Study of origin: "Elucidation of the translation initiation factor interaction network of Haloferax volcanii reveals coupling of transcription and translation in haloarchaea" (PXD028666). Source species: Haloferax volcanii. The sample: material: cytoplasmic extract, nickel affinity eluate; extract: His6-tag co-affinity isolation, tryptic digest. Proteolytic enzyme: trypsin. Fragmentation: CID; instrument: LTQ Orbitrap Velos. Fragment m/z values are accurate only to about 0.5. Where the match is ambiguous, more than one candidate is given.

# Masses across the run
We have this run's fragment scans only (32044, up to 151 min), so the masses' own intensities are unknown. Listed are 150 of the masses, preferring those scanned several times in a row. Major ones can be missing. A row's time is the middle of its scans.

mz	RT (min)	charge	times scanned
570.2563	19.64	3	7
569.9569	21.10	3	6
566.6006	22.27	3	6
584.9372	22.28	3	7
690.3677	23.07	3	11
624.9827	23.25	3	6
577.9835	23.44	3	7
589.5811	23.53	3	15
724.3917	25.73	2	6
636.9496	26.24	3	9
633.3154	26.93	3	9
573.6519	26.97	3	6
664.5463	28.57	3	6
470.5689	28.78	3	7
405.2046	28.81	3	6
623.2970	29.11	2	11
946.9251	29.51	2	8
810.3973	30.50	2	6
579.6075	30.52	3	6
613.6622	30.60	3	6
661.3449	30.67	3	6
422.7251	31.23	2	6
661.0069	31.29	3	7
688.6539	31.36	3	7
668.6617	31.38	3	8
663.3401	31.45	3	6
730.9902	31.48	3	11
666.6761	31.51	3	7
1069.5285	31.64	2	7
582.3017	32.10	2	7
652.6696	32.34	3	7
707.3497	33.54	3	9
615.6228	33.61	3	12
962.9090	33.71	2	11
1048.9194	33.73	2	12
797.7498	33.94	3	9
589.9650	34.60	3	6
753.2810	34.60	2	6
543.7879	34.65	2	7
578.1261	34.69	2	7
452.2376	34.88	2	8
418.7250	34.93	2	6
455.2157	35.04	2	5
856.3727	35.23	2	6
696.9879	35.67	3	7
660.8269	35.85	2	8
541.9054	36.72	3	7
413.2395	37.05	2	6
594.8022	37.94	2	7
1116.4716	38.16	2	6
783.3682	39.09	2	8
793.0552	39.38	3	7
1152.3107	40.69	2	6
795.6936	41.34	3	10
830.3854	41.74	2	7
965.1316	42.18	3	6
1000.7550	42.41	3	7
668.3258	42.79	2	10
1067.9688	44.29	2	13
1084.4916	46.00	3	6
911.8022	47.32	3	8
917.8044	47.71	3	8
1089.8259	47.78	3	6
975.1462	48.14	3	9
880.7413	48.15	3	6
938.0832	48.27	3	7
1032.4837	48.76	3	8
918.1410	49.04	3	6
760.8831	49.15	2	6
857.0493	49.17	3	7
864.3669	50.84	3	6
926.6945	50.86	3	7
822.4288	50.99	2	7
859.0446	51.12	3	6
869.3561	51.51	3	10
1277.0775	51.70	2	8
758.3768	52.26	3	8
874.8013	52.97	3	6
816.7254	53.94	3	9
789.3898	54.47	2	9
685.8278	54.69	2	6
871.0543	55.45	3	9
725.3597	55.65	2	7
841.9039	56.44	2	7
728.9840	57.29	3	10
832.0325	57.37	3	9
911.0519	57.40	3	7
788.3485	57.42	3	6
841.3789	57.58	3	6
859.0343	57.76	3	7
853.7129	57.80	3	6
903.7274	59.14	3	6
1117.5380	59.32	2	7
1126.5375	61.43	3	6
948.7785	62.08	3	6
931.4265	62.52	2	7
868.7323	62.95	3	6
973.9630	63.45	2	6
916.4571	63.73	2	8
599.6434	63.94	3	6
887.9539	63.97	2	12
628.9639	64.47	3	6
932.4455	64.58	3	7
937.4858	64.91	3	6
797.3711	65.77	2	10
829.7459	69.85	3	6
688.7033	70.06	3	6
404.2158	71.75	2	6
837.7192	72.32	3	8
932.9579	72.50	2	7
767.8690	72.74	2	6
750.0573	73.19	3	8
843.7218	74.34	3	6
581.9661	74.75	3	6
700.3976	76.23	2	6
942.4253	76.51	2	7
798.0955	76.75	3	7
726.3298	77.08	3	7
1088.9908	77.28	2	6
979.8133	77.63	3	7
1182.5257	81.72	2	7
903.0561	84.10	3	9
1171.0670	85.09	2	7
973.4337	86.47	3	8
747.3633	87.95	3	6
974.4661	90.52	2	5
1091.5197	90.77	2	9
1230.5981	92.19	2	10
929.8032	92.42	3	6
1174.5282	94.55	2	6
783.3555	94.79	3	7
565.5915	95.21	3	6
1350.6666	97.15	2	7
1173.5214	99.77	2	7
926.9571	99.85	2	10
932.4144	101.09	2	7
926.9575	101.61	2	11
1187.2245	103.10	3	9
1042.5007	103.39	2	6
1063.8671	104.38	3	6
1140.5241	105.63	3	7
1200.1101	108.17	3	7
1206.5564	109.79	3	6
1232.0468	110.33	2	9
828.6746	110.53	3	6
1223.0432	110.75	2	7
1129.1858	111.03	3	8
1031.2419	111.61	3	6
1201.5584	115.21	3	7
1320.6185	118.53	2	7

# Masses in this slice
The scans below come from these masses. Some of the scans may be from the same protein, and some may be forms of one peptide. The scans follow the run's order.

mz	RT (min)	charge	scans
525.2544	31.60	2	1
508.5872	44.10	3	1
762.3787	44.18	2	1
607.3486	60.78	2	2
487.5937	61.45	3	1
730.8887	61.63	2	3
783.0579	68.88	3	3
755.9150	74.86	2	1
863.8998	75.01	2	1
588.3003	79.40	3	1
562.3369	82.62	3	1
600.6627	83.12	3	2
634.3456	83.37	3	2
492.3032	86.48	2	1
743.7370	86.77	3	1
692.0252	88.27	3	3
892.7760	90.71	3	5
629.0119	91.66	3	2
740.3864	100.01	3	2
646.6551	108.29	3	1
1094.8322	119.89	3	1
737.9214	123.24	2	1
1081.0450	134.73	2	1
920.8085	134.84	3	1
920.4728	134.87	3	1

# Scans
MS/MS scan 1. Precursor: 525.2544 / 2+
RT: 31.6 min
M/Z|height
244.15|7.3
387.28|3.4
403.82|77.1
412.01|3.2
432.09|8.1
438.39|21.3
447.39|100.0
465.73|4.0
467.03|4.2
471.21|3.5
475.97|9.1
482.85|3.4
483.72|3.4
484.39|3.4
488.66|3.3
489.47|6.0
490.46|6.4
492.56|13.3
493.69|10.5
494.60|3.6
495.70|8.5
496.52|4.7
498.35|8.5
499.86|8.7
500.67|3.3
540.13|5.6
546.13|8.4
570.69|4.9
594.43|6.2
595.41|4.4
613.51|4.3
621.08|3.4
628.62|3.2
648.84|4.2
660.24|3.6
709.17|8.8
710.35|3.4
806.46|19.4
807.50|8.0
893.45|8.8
Peak assignments:
y5: 594.43
y7: 806.46
y7 2+: 403.82
y8: 893.45
y8 2+: 447.39
b3: 244.15
y7 13C: 807.50
Proposed sequence: GVSPDSGQFR, 99%
Protein: ABC transporter substrate-binding protein (FQA18_17090, A0A558G2W3)

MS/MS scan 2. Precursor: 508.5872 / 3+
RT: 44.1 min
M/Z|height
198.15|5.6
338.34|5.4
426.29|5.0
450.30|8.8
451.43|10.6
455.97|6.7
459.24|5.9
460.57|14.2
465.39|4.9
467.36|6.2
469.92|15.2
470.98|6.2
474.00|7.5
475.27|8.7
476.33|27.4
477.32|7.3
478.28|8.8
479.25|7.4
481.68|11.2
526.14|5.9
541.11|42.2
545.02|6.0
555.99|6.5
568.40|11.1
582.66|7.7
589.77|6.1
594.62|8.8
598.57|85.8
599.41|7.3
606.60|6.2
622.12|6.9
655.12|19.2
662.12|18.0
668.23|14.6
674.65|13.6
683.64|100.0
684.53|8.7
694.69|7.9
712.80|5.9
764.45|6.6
Peak assignments:
y2: 338.34
y3: 467.36
y4: 568.40
y9 2+: 541.11
y10 2+: 598.57
y11 2+: 655.12
y12 2+: 683.64
b3-H2O: 198.15
b10-H2O 2+: 469.92
Proposed sequence: GTGIDGREGLTEYR, 95%
Protein: Cobyrinate a,c-diamide synthase (cbiA, A0A384L560)

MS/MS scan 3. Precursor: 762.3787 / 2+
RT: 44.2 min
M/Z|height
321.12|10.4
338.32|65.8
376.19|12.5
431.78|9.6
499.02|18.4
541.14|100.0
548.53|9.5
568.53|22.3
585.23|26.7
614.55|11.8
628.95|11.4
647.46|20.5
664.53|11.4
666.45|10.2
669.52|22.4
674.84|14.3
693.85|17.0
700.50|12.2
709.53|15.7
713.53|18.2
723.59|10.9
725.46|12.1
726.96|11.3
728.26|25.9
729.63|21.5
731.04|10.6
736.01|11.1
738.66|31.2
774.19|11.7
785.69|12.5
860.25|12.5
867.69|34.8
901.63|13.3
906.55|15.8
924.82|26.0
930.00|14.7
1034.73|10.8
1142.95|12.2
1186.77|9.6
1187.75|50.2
Peak assignments:
y2: 338.32
y4: 568.53
y6: 738.66
y7: 867.69
y9 2+: 541.14
b12: 1186.77
y5-NH3: 664.53
Proposed sequence: GTGIDGREGLTEYR, 35%
Protein: Cobyrinate a,c-diamide synthase (cbiA, A0A384L560), if the peptide is right

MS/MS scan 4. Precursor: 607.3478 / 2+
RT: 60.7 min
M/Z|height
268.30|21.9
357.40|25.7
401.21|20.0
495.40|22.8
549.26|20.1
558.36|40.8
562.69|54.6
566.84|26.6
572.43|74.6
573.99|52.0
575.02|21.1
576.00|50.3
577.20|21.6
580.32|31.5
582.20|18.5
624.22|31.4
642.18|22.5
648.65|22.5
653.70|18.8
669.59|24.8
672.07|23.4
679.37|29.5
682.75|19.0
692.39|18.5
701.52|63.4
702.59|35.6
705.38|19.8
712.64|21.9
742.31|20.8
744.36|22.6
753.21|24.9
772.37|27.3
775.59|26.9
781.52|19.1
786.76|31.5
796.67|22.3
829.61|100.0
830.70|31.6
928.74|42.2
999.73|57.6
Peak assignments:
y5: 572.43
y6: 701.52
y7: 829.61
y8: 928.74
y9: 999.73
b3-H2O: 268.30
b5-H2O: 495.40
a4: 357.40
y6 13C: 702.59
y7 13C: 830.70
Proposed sequence: LTAVQEGNLIR, 99%
Protein: ABC transporter substrate-binding protein (FQA18_17090, A0A558G2W3)

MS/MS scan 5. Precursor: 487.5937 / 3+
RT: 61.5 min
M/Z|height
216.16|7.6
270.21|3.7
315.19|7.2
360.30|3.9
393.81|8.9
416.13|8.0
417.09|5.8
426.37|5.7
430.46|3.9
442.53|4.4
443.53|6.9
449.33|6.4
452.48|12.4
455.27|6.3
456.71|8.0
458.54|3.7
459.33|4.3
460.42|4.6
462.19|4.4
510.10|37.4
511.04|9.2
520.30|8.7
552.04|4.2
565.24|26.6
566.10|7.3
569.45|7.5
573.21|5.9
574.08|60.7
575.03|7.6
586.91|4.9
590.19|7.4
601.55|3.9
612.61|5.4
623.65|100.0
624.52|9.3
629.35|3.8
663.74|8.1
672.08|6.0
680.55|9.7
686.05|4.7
Peak assignments:
y6 2+: 360.30
y8 2+: 452.48
y9 2+: 510.10
y10 2+: 574.08
y11 2+: 623.65
y11 3+: 416.13
y12 2+: 680.55
b2: 216.16
b6: 629.35
Proposed sequence: TNVQDALTSIKDR, 99%
Protein: Peptide chain release factor subunit 1 (prf1, A0A558GD50)

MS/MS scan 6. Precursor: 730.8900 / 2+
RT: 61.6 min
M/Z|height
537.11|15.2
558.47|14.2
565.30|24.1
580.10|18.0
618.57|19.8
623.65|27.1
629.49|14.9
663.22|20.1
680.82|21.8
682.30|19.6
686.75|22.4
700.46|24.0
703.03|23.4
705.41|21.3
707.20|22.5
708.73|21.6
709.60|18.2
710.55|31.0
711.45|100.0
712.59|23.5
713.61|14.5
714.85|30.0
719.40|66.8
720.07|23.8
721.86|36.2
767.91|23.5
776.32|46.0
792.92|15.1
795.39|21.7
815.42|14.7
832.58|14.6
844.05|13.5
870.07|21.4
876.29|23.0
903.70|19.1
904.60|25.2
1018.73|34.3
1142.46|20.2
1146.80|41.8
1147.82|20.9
Peak assignments:
y5: 618.57
y6: 719.40
y7: 832.58
y8: 903.70
y9: 1018.73
y10: 1146.80
y11 2+: 623.65
b5: 558.47
b6: 629.49
precursor-H2O 2+: 721.86
y10 13C: 1147.82
Proposed sequence: TNVQDALTSIKDR, 99%
Protein: Peptide chain release factor subunit 1 (prf1, A0A558GD50)

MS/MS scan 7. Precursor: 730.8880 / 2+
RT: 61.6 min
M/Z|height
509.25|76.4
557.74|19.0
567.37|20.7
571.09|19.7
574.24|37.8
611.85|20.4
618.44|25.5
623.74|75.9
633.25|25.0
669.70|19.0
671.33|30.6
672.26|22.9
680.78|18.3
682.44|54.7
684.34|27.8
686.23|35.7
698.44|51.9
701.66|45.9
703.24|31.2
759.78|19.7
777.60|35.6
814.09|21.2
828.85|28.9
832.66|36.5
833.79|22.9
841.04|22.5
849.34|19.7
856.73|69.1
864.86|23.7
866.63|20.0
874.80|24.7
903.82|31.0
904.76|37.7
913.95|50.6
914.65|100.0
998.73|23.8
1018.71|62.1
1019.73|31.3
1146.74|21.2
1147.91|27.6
The same neutral mass as scan 5, at another charge and at about the same time. Recurring here: scan 5's y10 2+, y11 2+ and y12 2+.
Peak assignments:
y5: 618.44
y7: 832.66
y8: 903.82
y9: 1018.71
y10: 1146.74
y10 2+: 574.24
y11 2+: 623.74
y12 2+: 680.78
y7 13C: 833.79
y9 13C: 1019.73
Proposed sequence: TNVQDALTSIKDR, 99%
Protein: Peptide chain release factor subunit 1 (prf1, A0A558GD50)

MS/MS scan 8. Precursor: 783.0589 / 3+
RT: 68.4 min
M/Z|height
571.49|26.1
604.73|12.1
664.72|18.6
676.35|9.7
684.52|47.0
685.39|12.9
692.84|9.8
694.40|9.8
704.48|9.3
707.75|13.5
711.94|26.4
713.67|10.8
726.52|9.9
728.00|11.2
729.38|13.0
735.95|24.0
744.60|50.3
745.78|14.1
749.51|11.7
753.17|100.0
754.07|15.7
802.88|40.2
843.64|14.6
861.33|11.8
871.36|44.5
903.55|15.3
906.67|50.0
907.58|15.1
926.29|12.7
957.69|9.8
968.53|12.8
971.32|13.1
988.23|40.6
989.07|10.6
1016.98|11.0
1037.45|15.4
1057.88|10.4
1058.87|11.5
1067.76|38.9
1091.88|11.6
Peak assignments:
y5: 664.72
y10 2+: 571.49
y12 2+: 684.52
y13 2+: 753.17
y14 2+: 802.88
y15 2+: 871.36
y16 2+: 906.67
y17 2+: 988.23
b7: 744.60
b8: 843.64
b7-H2O: 726.52
b7 13C: 745.78
Proposed sequence: TLGTYAHVHPESGAFDRFVSR, 90%
Protein: Cobyrinate a,c-diamide synthase (cbiA, A0A384L560)

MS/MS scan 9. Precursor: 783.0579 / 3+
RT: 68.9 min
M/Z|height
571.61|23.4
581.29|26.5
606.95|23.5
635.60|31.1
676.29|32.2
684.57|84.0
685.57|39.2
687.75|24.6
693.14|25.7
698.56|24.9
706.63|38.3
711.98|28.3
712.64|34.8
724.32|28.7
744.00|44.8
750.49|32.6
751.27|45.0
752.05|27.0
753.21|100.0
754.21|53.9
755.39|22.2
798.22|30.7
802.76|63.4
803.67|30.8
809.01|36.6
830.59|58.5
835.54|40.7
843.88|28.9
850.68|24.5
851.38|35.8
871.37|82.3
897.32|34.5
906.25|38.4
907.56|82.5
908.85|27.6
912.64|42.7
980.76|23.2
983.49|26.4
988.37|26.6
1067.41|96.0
The same precursor as scan 8. Recurring here: that scan's y10 2+, y12 2+, y13 2+, y14 2+, y15 2+, y16 2+ and y17 2+.
Peak assignments:
y10 2+: 571.61
y12 2+: 684.57
y13 2+: 753.21
y14 2+: 802.76
y15 2+: 871.37
y15 3+: 581.29
y16 2+: 906.25
y17 2+: 988.37
y19 2+: 1067.41
b13 2+: 676.29
Proposed sequence: TLGTYAHVHPESGAFDRFVSR, 99%
Protein: Cobyrinate a,c-diamide synthase (cbiA, A0A384L560)

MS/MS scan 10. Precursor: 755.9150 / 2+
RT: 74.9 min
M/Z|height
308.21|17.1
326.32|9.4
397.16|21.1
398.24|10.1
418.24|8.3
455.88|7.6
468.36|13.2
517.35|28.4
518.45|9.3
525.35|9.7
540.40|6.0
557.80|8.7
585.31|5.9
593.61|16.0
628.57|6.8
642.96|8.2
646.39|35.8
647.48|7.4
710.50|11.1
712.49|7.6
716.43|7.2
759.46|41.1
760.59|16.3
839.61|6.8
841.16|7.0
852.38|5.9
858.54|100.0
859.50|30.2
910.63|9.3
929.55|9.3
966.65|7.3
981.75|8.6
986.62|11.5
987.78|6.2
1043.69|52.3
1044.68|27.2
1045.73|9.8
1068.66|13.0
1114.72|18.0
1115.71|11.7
Peak assignments:
y5: 646.39
y6: 759.46
y9: 1114.72
y9 2+: 557.80
y10 2+: 593.61
b3: 326.32
b4: 397.16
y5-H2O: 628.57
b3-H2O: 308.21
a5: 468.36
y5 13C: 647.48
y6 13C: 760.59
y9 13C: 1115.71
Proposed sequence: LDPAVQQLKNQEK, 90%

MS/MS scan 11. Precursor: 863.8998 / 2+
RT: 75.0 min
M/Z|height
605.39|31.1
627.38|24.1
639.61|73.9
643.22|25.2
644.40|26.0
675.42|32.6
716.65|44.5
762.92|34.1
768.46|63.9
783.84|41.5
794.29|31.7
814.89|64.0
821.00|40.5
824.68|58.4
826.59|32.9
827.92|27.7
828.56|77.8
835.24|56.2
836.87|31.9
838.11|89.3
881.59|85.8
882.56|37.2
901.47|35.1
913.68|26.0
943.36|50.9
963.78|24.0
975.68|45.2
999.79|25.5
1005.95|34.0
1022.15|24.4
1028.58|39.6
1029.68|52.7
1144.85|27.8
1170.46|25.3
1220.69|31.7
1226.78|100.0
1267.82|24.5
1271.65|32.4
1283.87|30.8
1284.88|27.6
Peak assignments:
y6: 768.46
y7: 881.59
y8: 1028.58
y10: 1226.78
y11: 1283.87
y7 13C: 882.56
y11 13C: 1284.88
Proposed sequence: AADGEGPTFIEAETYR, 90%
Protein: ABC transporter substrate-binding protein (FQA18_09890, A0A558GAK8)

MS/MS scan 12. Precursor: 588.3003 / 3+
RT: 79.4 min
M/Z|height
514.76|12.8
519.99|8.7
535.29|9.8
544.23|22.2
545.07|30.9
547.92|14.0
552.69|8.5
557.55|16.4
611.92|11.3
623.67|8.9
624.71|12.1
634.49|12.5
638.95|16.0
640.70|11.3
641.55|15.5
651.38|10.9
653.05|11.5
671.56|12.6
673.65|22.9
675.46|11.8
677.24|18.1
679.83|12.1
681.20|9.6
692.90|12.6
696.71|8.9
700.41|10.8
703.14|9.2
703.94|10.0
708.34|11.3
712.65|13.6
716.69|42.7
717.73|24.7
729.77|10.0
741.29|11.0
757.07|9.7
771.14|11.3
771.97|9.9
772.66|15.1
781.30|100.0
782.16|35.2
Peak assignments:
y5: 677.24
y9 2+: 545.07
y12 2+: 716.69
y13 2+: 781.30
Proposed sequence: AMESVRPTITEELMR, 95%
Protein: CDC48 family AAA ATPase (FQA18_03900, A0A558GDU7)

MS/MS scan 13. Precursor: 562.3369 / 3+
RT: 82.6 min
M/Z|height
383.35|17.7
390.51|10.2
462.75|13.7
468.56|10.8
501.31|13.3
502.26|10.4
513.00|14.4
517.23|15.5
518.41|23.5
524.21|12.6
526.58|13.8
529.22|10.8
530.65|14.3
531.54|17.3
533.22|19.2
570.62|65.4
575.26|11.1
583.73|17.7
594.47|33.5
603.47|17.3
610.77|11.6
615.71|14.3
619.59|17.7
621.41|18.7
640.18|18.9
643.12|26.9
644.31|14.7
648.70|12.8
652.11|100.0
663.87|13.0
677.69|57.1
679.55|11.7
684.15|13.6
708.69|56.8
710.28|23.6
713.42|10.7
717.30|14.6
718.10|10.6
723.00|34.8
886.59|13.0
Peak assignments:
y12 2+: 570.62
y13 2+: 652.11
y14 2+: 708.69
b4: 383.35
b6: 603.47
b13 2+: 621.41
b14 2+: 677.69
y7-NH3: 713.42
Proposed sequence: GVLLYGPPGTGKTLIAK, 90%
Protein: CDC48 family AAA ATPase (FQA18_03900, A0A558GDU7)

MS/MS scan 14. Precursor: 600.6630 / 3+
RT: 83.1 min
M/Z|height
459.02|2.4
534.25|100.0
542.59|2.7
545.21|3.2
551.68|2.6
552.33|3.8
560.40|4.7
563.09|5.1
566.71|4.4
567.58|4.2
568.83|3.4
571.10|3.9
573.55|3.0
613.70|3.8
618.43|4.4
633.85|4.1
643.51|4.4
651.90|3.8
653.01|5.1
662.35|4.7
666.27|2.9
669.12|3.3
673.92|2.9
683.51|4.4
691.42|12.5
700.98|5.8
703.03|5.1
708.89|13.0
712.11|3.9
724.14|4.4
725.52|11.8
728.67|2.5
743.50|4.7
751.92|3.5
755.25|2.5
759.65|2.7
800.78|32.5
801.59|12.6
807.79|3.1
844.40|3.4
Peak assignments:
y16 2+: 800.78
b10 2+ or y16 3+: 534.25
Proposed sequence: LSPGDIIEIEGGKTTAAK, 90%
Protein: CDC48 family AAA ATPase (FQA18_03900, A0A558GDU7)

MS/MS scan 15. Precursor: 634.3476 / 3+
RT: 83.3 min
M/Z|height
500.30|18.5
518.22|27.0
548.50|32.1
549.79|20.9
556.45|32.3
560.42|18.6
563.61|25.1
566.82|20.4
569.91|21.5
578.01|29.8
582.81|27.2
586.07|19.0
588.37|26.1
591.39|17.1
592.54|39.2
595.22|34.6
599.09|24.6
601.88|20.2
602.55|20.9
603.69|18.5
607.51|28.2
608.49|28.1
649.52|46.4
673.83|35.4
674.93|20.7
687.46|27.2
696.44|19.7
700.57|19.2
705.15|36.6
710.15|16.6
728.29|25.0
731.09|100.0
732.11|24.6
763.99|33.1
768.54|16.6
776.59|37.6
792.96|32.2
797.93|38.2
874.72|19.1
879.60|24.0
Peak assignments:
y6: 556.45
y8: 776.59
y15 2+: 728.29
b5: 518.22
b11 2+: 563.61
b13 2+: 673.83
b5-H2O: 500.30
Proposed sequence: M(+15.99)GIEAPKGVLLYGPPGTGK, 60%
Protein: CDC48 family AAA ATPase (FQA18_03900, A0A558GDU7), if the peptide is right

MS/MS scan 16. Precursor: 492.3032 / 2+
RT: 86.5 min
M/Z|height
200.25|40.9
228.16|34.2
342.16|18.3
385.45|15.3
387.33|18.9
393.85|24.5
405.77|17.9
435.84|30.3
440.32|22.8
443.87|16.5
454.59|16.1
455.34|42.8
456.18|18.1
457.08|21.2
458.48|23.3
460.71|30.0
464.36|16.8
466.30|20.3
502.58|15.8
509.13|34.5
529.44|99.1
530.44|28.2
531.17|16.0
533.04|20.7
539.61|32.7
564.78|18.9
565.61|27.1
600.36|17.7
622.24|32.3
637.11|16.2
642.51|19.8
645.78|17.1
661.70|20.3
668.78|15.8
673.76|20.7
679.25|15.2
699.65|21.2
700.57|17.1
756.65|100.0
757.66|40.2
Peak assignments:
y3: 387.33
y4: 458.48
y5: 529.44
y6: 642.51
y7: 699.65
y8: 756.65
b2: 228.16
b4: 342.16
b5: 455.34
y4-H2O: 440.32
a2: 200.25
b5 13C: 456.18
y5 13C: 530.44
y8 13C: 757.66
Proposed sequence: NLGGIAAVLR, 99%
Protein: Protein pelota homolog (pelA, A0A8T5D5C0)

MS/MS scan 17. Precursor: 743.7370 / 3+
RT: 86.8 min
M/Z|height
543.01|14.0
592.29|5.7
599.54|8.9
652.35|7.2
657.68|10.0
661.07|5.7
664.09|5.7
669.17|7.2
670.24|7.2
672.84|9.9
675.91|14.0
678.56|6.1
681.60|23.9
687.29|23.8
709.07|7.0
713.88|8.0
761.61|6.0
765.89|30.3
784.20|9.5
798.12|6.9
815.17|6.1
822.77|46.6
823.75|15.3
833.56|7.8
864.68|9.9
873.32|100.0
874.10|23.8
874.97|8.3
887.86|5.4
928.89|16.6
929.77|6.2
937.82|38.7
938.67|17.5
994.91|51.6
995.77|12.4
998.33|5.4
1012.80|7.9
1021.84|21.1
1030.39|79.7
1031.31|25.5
Peak assignments:
y10 2+: 543.01
y11 2+: 599.54
y12 2+: 672.84
y14 2+: 765.89
y15 2+: 822.77
y16 2+: 873.32
y17 2+: 937.82
y18 2+: 994.91
y19 2+: 1030.39
y19 3+: 687.29
Proposed sequence: AVANETNANFISVRGPQLLSK, 99%
Protein: CDC48 family AAA ATPase (FQA18_03900, A0A558GDU7)

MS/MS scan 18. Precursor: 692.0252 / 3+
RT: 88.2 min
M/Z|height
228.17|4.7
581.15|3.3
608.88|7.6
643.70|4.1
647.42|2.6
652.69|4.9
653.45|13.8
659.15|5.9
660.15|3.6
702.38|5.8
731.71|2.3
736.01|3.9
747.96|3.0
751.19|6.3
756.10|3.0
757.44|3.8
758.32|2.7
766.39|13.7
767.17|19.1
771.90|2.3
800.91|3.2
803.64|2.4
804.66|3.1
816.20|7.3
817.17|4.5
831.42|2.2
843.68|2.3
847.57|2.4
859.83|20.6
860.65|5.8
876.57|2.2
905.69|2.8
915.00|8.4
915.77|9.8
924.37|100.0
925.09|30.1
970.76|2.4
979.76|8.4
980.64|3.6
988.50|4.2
Peak assignments:
y10 2+: 608.88
y12 2+: 766.39
y13 2+: 816.20
y14 2+: 859.83
y15 2+: 924.37
b2: 228.17
y15-H2O 2+: 915.00
y15-NH3 2+: 915.77
y16-NH3 3+ or y16-H2O 3+: 653.45
Proposed sequence: VQESVEWPLTTPEKFQR, 99%
Protein: CDC48 family AAA ATPase (FQA18_03900, A0A558GDU7)

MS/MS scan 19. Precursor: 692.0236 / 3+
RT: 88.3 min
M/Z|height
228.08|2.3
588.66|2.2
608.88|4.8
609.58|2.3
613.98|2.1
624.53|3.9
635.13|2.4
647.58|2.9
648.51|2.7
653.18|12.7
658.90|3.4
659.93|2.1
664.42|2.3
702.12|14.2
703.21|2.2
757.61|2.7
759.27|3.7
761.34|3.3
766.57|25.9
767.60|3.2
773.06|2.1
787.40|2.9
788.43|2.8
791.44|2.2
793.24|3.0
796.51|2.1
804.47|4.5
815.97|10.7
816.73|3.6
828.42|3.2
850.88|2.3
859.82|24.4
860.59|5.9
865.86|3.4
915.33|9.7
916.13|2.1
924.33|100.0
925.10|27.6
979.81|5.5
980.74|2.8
Same precursor as scan 18 and at about the same time. Shared peaks include scan 18's b2, y10 2+, y12 2+, y13 2+, y14 2+ and y15 2+.
Peak assignments:
y6: 804.47
y10 2+: 608.88
y11 2+: 702.12
y12 2+: 766.57
y13 2+: 815.97
y14 2+: 859.82
y15 2+: 924.33
b2: 228.08
y6-NH3: 787.40
y16-H2O 3+: 653.18
y15-H2O 2+ or y15-NH3 2+: 915.33
Proposed sequence: VQESVEWPLTTPEKFQR, 90%
Protein: CDC48 family AAA ATPase (FQA18_03900, A0A558GDU7)

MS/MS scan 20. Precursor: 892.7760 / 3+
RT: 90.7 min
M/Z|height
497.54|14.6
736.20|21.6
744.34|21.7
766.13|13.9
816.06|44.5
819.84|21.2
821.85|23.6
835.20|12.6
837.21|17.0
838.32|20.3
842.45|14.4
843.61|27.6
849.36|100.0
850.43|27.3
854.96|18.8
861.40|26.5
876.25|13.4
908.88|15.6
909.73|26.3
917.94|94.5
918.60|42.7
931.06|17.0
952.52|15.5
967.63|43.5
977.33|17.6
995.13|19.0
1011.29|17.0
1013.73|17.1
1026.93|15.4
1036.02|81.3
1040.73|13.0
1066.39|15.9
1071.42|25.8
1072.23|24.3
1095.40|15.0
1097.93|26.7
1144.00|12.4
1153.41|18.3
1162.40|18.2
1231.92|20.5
Compared with scan 8, this peptide measures about 329.15 Da heavier. The peaks in common include that scan's b7 and b8. Moved by the same mass, divided by the ion's charge: that scan's y10 2+ to 736.20 (y13 2+ here), y12 2+ to 849.36 (y15 2+ here), y13 2+ to 917.94 (y16 2+ here), y16 2+ to 1071.42 (y19 2+ here).
Peak assignments:
y7: 837.21
y8 2+: 497.54
y13 2+: 736.20
y15 2+: 849.36
y16 2+: 917.94
y19 2+: 1071.42
y22 2+: 1231.92
b7: 744.34
b8: 843.61
b16 2+: 842.45
a9: 952.52
Proposed sequence: TLGTYAHVHPESGAFDRFVSRLTD, 90%
Protein: Cobyrinate a,c-diamide synthase (cbiA, A0A384L560)

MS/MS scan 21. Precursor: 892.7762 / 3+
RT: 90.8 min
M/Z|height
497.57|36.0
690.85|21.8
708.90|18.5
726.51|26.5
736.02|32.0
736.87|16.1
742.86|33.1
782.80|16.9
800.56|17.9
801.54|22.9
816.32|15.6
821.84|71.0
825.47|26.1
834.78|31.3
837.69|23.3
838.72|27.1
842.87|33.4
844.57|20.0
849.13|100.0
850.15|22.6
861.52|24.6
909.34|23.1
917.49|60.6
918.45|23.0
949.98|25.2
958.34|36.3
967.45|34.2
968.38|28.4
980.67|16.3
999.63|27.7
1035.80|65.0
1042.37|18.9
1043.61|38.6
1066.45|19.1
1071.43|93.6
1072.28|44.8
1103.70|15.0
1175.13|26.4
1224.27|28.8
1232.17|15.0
The same precursor as scan 20 and at about the same time. Recurring here: scan 20's b16 2+, y7, y8 2+, y13 2+, y15 2+, y16 2+ and y19 2+.
Peak assignments:
y7: 837.69
y8 2+: 497.57
y13 2+: 736.02
y14 2+: 800.56
y15 2+: 849.13
y16 2+: 917.49
y17 2+: 967.45
y18 2+: 1035.80
y18 3+: 690.85
y19 2+: 1071.43
y22 3+: 821.84
b9: 980.67
b16 2+: 842.87
b19 2+: 1043.61
b8-H2O: 825.47
Proposed sequence: TLGTYAHVHPESGAFDRFVSRLTD, 90%
Protein: Cobyrinate a,c-diamide synthase (cbiA, A0A384L560)

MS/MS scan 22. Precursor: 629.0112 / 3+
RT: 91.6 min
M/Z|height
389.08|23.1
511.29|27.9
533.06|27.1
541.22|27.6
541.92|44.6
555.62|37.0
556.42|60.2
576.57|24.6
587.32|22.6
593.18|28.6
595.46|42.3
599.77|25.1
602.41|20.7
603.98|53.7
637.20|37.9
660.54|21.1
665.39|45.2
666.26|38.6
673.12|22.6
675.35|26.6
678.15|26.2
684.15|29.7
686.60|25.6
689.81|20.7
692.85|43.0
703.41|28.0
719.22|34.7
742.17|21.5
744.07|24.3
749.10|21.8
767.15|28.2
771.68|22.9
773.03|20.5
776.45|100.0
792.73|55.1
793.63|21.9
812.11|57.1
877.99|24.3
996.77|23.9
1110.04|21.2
Peak assignments:
y6: 556.42
y8: 776.45
y8 2+: 389.08
y14 2+: 692.85
y16 2+: 792.73
y18 2+: 877.99
b10: 996.77
b11 2+: 555.62
b12 2+: 637.20
b13 2+: 665.39
Proposed sequence: MGIEAPKGVLLYGPPGTGK, 90%
Protein: CDC48 family AAA ATPase (FQA18_03900, A0A558GDU7)

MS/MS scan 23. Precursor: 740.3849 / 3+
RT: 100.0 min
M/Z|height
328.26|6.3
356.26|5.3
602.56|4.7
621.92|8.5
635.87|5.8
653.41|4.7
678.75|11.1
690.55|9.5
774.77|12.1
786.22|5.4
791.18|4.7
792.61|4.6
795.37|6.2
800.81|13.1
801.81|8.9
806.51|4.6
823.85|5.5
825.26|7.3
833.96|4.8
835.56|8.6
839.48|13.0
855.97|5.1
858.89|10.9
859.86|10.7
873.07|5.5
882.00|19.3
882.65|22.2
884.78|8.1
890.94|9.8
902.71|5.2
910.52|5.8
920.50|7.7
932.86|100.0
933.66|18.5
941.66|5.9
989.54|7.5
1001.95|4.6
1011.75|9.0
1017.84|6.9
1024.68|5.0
Peak assignments:
y11 2+: 621.92
y14 2+: 800.81
y15 2+: 882.00
y16 2+: 932.86
y18 2+: 1017.84
b5: 356.26
b16 2+: 774.77
y12 2+ or y18 3+: 678.75
Proposed sequence: AGGGITYEDIGGLTNEIQRVR, 90%
Protein: CDC48 family AAA ATPase (FQA18_03900, A0A558GDU7)

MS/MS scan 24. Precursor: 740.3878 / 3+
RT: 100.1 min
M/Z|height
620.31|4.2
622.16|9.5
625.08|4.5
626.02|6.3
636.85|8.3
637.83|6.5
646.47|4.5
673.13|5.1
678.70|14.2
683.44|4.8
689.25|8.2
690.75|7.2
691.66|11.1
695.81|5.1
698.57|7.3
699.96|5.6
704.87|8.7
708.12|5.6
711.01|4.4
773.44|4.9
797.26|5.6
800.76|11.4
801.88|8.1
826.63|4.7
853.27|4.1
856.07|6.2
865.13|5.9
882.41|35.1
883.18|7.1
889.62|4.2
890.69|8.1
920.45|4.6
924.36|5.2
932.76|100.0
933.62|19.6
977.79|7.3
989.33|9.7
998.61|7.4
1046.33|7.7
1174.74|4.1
Peak assignments:
y15 2+: 882.41
y16 2+: 932.76
y17 2+: 989.33
y19 2+: 1046.33
b7: 620.31
y11 2+ or y16 3+: 622.16
y12 2+ or y18 3+: 678.70
y14 2+ or y6: 800.76
Proposed sequence: AGGGITYEDIGGLTNEIQRVR, 90%
Protein: CDC48 family AAA ATPase (FQA18_03900, A0A558GDU7)

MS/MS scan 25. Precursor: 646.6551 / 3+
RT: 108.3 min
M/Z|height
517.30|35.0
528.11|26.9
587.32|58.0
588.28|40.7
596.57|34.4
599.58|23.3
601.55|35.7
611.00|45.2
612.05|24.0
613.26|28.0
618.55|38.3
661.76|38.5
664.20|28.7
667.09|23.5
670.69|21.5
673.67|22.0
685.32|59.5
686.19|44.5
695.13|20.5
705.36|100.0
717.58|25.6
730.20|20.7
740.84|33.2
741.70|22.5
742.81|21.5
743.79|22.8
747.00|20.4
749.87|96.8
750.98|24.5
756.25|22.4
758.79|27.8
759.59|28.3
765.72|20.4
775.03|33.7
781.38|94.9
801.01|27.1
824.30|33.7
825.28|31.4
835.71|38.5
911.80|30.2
Peak assignments: nothing assigned
Proposed sequence: unidentified

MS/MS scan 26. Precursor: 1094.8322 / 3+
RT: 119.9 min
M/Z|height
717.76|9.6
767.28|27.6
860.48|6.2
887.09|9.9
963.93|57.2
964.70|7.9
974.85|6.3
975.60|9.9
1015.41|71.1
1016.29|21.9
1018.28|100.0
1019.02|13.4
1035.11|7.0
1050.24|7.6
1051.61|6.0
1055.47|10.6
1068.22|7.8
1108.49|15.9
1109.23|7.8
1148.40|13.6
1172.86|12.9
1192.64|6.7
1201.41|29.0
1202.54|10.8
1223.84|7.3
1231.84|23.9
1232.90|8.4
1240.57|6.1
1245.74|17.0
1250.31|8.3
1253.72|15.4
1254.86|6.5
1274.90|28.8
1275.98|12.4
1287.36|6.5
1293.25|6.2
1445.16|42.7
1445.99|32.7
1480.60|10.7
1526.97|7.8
Peak assignments:
y11 2+: 717.76
y12 2+: 767.28
y18 2+: 1015.41
y19 2+: 1108.49
y20 2+: 1172.86
y21 2+: 1201.41
y22 2+: 1274.90
y25 2+: 1445.16
y25 3+: 963.93
y26 2+: 1526.97
y26 3+: 1018.28
b10: 1253.72
y21-H2O 2+: 1192.64
b10 13C: 1254.86
Proposed sequence: MVYPDQFGEWPGAVGDVPEDEQ(+0.98)LFDRER, 90%
Protein: ABC transporter substrate-binding protein (FQA18_17090, A0A558G2W3)

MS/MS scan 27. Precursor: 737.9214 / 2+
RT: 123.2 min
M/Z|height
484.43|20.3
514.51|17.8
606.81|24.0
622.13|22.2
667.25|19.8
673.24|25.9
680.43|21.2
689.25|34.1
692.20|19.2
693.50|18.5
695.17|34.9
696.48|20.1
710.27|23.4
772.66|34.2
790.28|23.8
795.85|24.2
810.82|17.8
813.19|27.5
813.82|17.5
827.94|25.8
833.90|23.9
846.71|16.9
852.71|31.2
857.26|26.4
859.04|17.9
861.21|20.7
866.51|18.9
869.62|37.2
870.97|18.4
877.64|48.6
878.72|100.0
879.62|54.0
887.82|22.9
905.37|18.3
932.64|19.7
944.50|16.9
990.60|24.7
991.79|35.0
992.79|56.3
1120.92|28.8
Peak assignments:
y7: 695.17
b7: 693.50
b10: 990.60
Proposed sequence: TPIVGQPSIPGGPVR, 20% or AGILEIGDVFVVNK via the M+1 peak, 10%
More than one peptide fits the precursor and some of the fragments.
Protein: Alpha-2-HS-glycoprotein (AHSG, P12763, Bos taurus), a common contaminant, if the peptide is right

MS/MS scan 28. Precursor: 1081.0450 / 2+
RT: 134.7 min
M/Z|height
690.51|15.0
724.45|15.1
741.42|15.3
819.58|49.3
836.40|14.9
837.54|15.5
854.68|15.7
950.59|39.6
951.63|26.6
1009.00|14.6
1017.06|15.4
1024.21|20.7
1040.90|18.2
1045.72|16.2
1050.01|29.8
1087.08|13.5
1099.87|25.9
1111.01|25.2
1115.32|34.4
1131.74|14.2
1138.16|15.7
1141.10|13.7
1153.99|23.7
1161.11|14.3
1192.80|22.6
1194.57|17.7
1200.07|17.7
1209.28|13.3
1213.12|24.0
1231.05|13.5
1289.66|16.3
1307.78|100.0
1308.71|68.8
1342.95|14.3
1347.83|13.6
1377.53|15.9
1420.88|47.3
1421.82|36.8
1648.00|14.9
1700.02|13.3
Peak assignments:
y7: 690.51
y8: 819.58
y9: 950.59
y11: 1192.80
y12: 1307.78
y13: 1420.88
y15: 1648.00
b7: 741.42
b8: 854.68
b12: 1342.95
y10-H2O: 1045.72
b7-NH3: 724.45
b8-NH3: 837.54
y12 13C: 1308.71
y13 13C: 1421.82
Proposed sequence: IAEEANLIDELMENISTGAK, 90%
Protein: Protein pelota homolog (pelA, A0A8T5D5C0)

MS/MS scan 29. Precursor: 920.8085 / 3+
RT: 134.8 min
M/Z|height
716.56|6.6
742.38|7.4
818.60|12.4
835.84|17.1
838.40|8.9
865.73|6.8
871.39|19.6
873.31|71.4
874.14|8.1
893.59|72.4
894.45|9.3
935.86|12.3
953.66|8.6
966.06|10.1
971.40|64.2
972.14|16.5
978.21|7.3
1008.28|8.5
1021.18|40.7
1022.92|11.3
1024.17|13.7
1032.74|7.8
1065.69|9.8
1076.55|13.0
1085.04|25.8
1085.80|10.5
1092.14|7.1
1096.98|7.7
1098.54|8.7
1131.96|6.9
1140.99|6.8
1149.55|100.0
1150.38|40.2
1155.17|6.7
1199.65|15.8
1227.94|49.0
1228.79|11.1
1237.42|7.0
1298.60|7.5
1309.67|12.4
Peak assignments:
y6: 716.56
y15 2+: 835.84
y17 2+: 935.86
y18 2+: 971.40
y20 2+: 1085.04
y21 2+: 1149.55
b8 or y23 3+: 818.60
b9-H2O or y16 2+: 871.39
Proposed sequence: AAYGVEQVAEAAEFGAVEHLLLLDSR via the M+2 peak, 75%
Protein: Protein pelota homolog (pelA, A0A8T5D5C0), if the peptide is right

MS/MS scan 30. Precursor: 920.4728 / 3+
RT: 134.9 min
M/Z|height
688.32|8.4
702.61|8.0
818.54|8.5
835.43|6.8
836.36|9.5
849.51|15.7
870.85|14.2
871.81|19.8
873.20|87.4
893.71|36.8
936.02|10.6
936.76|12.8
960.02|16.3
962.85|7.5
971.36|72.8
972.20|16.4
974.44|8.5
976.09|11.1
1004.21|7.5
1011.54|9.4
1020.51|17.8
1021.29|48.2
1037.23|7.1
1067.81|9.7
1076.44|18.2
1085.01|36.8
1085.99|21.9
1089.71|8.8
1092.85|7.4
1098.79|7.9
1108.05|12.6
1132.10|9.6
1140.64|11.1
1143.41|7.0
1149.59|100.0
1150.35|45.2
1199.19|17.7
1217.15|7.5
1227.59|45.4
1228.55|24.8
Peak assignments:
y15 2+: 835.43
y16 2+: 870.85
y18 2+: 971.36
y19 2+: 1020.51
y20 2+: 1085.01
y21 2+: 1149.59
y23 2+: 1227.59
y24 3+: 873.20
b11: 1089.71
b12-NH3: 1143.41
b8 or y23 3+: 818.54
Proposed sequence: AAYGVEQVAEAAEFGAVEHLLLLDSR via the M+1 peak, 50% or AAYGVEQ(+0.98)VAEAAEFGAVEHLLLLDSR, 30%
Either deamidation, or the instrument picked a heavier isotope.
Protein: Protein pelota homolog (pelA, A0A8T5D5C0), if the peptide is right

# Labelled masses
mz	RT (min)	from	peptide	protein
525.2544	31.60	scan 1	GVSPDSGQFR	ABC transporter substrate-binding protein (A0A558G2W3)
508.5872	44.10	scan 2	GTGIDGREGLTEYR	cbiA
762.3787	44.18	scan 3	GTGIDGREGLTEYR (only a guess)	cbiA, if the peptide is right
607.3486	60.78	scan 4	LTAVQEGNLIR	ABC transporter substrate-binding protein (A0A558G2W3)
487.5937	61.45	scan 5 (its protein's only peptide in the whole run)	TNVQDALTSIKDR	prf1 (rests on one peptide)
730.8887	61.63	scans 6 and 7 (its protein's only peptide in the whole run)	TNVQDALTSIKDR	prf1 (rests on one peptide)
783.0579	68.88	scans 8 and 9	TLGTYAHVHPESGAFDRFVSR	cbiA
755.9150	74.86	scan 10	LDPAVQQLKNQEK	-
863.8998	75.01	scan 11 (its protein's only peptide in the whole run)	AADGEGPTFIEAETYR	ABC transporter substrate-binding protein (A0A558GAK8) (rests on one peptide)
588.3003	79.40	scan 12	AMESVRPTITEELMR	CDC48 family AAA ATPase (A0A558GDU7)
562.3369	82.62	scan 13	GVLLYGPPGTGKTLIAK	CDC48 family AAA ATPase (A0A558GDU7)
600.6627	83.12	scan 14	LSPGDIIEIEGGKTTAAK	CDC48 family AAA ATPase (A0A558GDU7)
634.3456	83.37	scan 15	M(+15.99)GIEAPKGVLLYGPPGTGK (uncertain)	CDC48 family AAA ATPase (A0A558GDU7), if the peptide is right
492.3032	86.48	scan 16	NLGGIAAVLR	pelA
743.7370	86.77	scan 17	AVANETNANFISVRGPQLLSK	CDC48 family AAA ATPase (A0A558GDU7)
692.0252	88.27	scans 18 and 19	VQESVEWPLTTPEKFQR	CDC48 family AAA ATPase (A0A558GDU7)
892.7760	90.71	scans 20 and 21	TLGTYAHVHPESGAFDRFVSRLTD	cbiA
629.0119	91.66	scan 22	MGIEAPKGVLLYGPPGTGK	CDC48 family AAA ATPase (A0A558GDU7)
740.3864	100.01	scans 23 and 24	AGGGITYEDIGGLTNEIQRVR	CDC48 family AAA ATPase (A0A558GDU7)
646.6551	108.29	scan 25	not assigned	-
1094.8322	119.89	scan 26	MVYPDQFGEWPGAVGDVPEDEQ(+0.98)LFDRER	ABC transporter substrate-binding protein (A0A558G2W3)
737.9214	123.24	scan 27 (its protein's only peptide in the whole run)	TPIVGQPSIPGGPVR (only a guess)	AHSG of Bos taurus, a contaminant, if the peptide is right (rests on one peptide)
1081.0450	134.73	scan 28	IAEEANLIDELMENISTGAK	pelA
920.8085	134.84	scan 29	AAYGVEQVAEAAEFGAVEHLLLLDSR via the M+2 peak (uncertain)	pelA, if the peptide is right
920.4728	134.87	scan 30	AAYGVEQVAEAAEFGAVEHLLLLDSR via the M+1 peak (only a guess)	pelA, if the peptide is right

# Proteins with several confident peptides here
- Scans 1, 4 and 26: 3 peptides of ABC transporter substrate-binding protein (FQA18_17090, A0A558G2W3). These scans cover residues 246-255, 331-341 and 362-389 of its 398 residues.
- Scans 2, 8, 9, 20 and 21: 3 peptides of Cobyrinate a,c-diamide synthase (cbiA, A0A384L560). These scans cover residues 405-442 of its 442 residues. Scan 3 may belong here too.
- Scans 12, 13, 14, 17, 18, 19, 22, 23 and 24: 7 peptides of CDC48 family AAA ATPase (FQA18_03900, A0A558GDU7). These scans cover residues 33-50, 182-202, 474-535 and 699-713 of its 743 residues. Scan 15 may belong here too.
- Scans 16 and 28: 2 peptides of Protein pelota homolog (pelA, A0A8T5D5C0). These scans cover residues 254-273 and 343-352 of its 356 residues. Scans 29 and 30 may belong here too.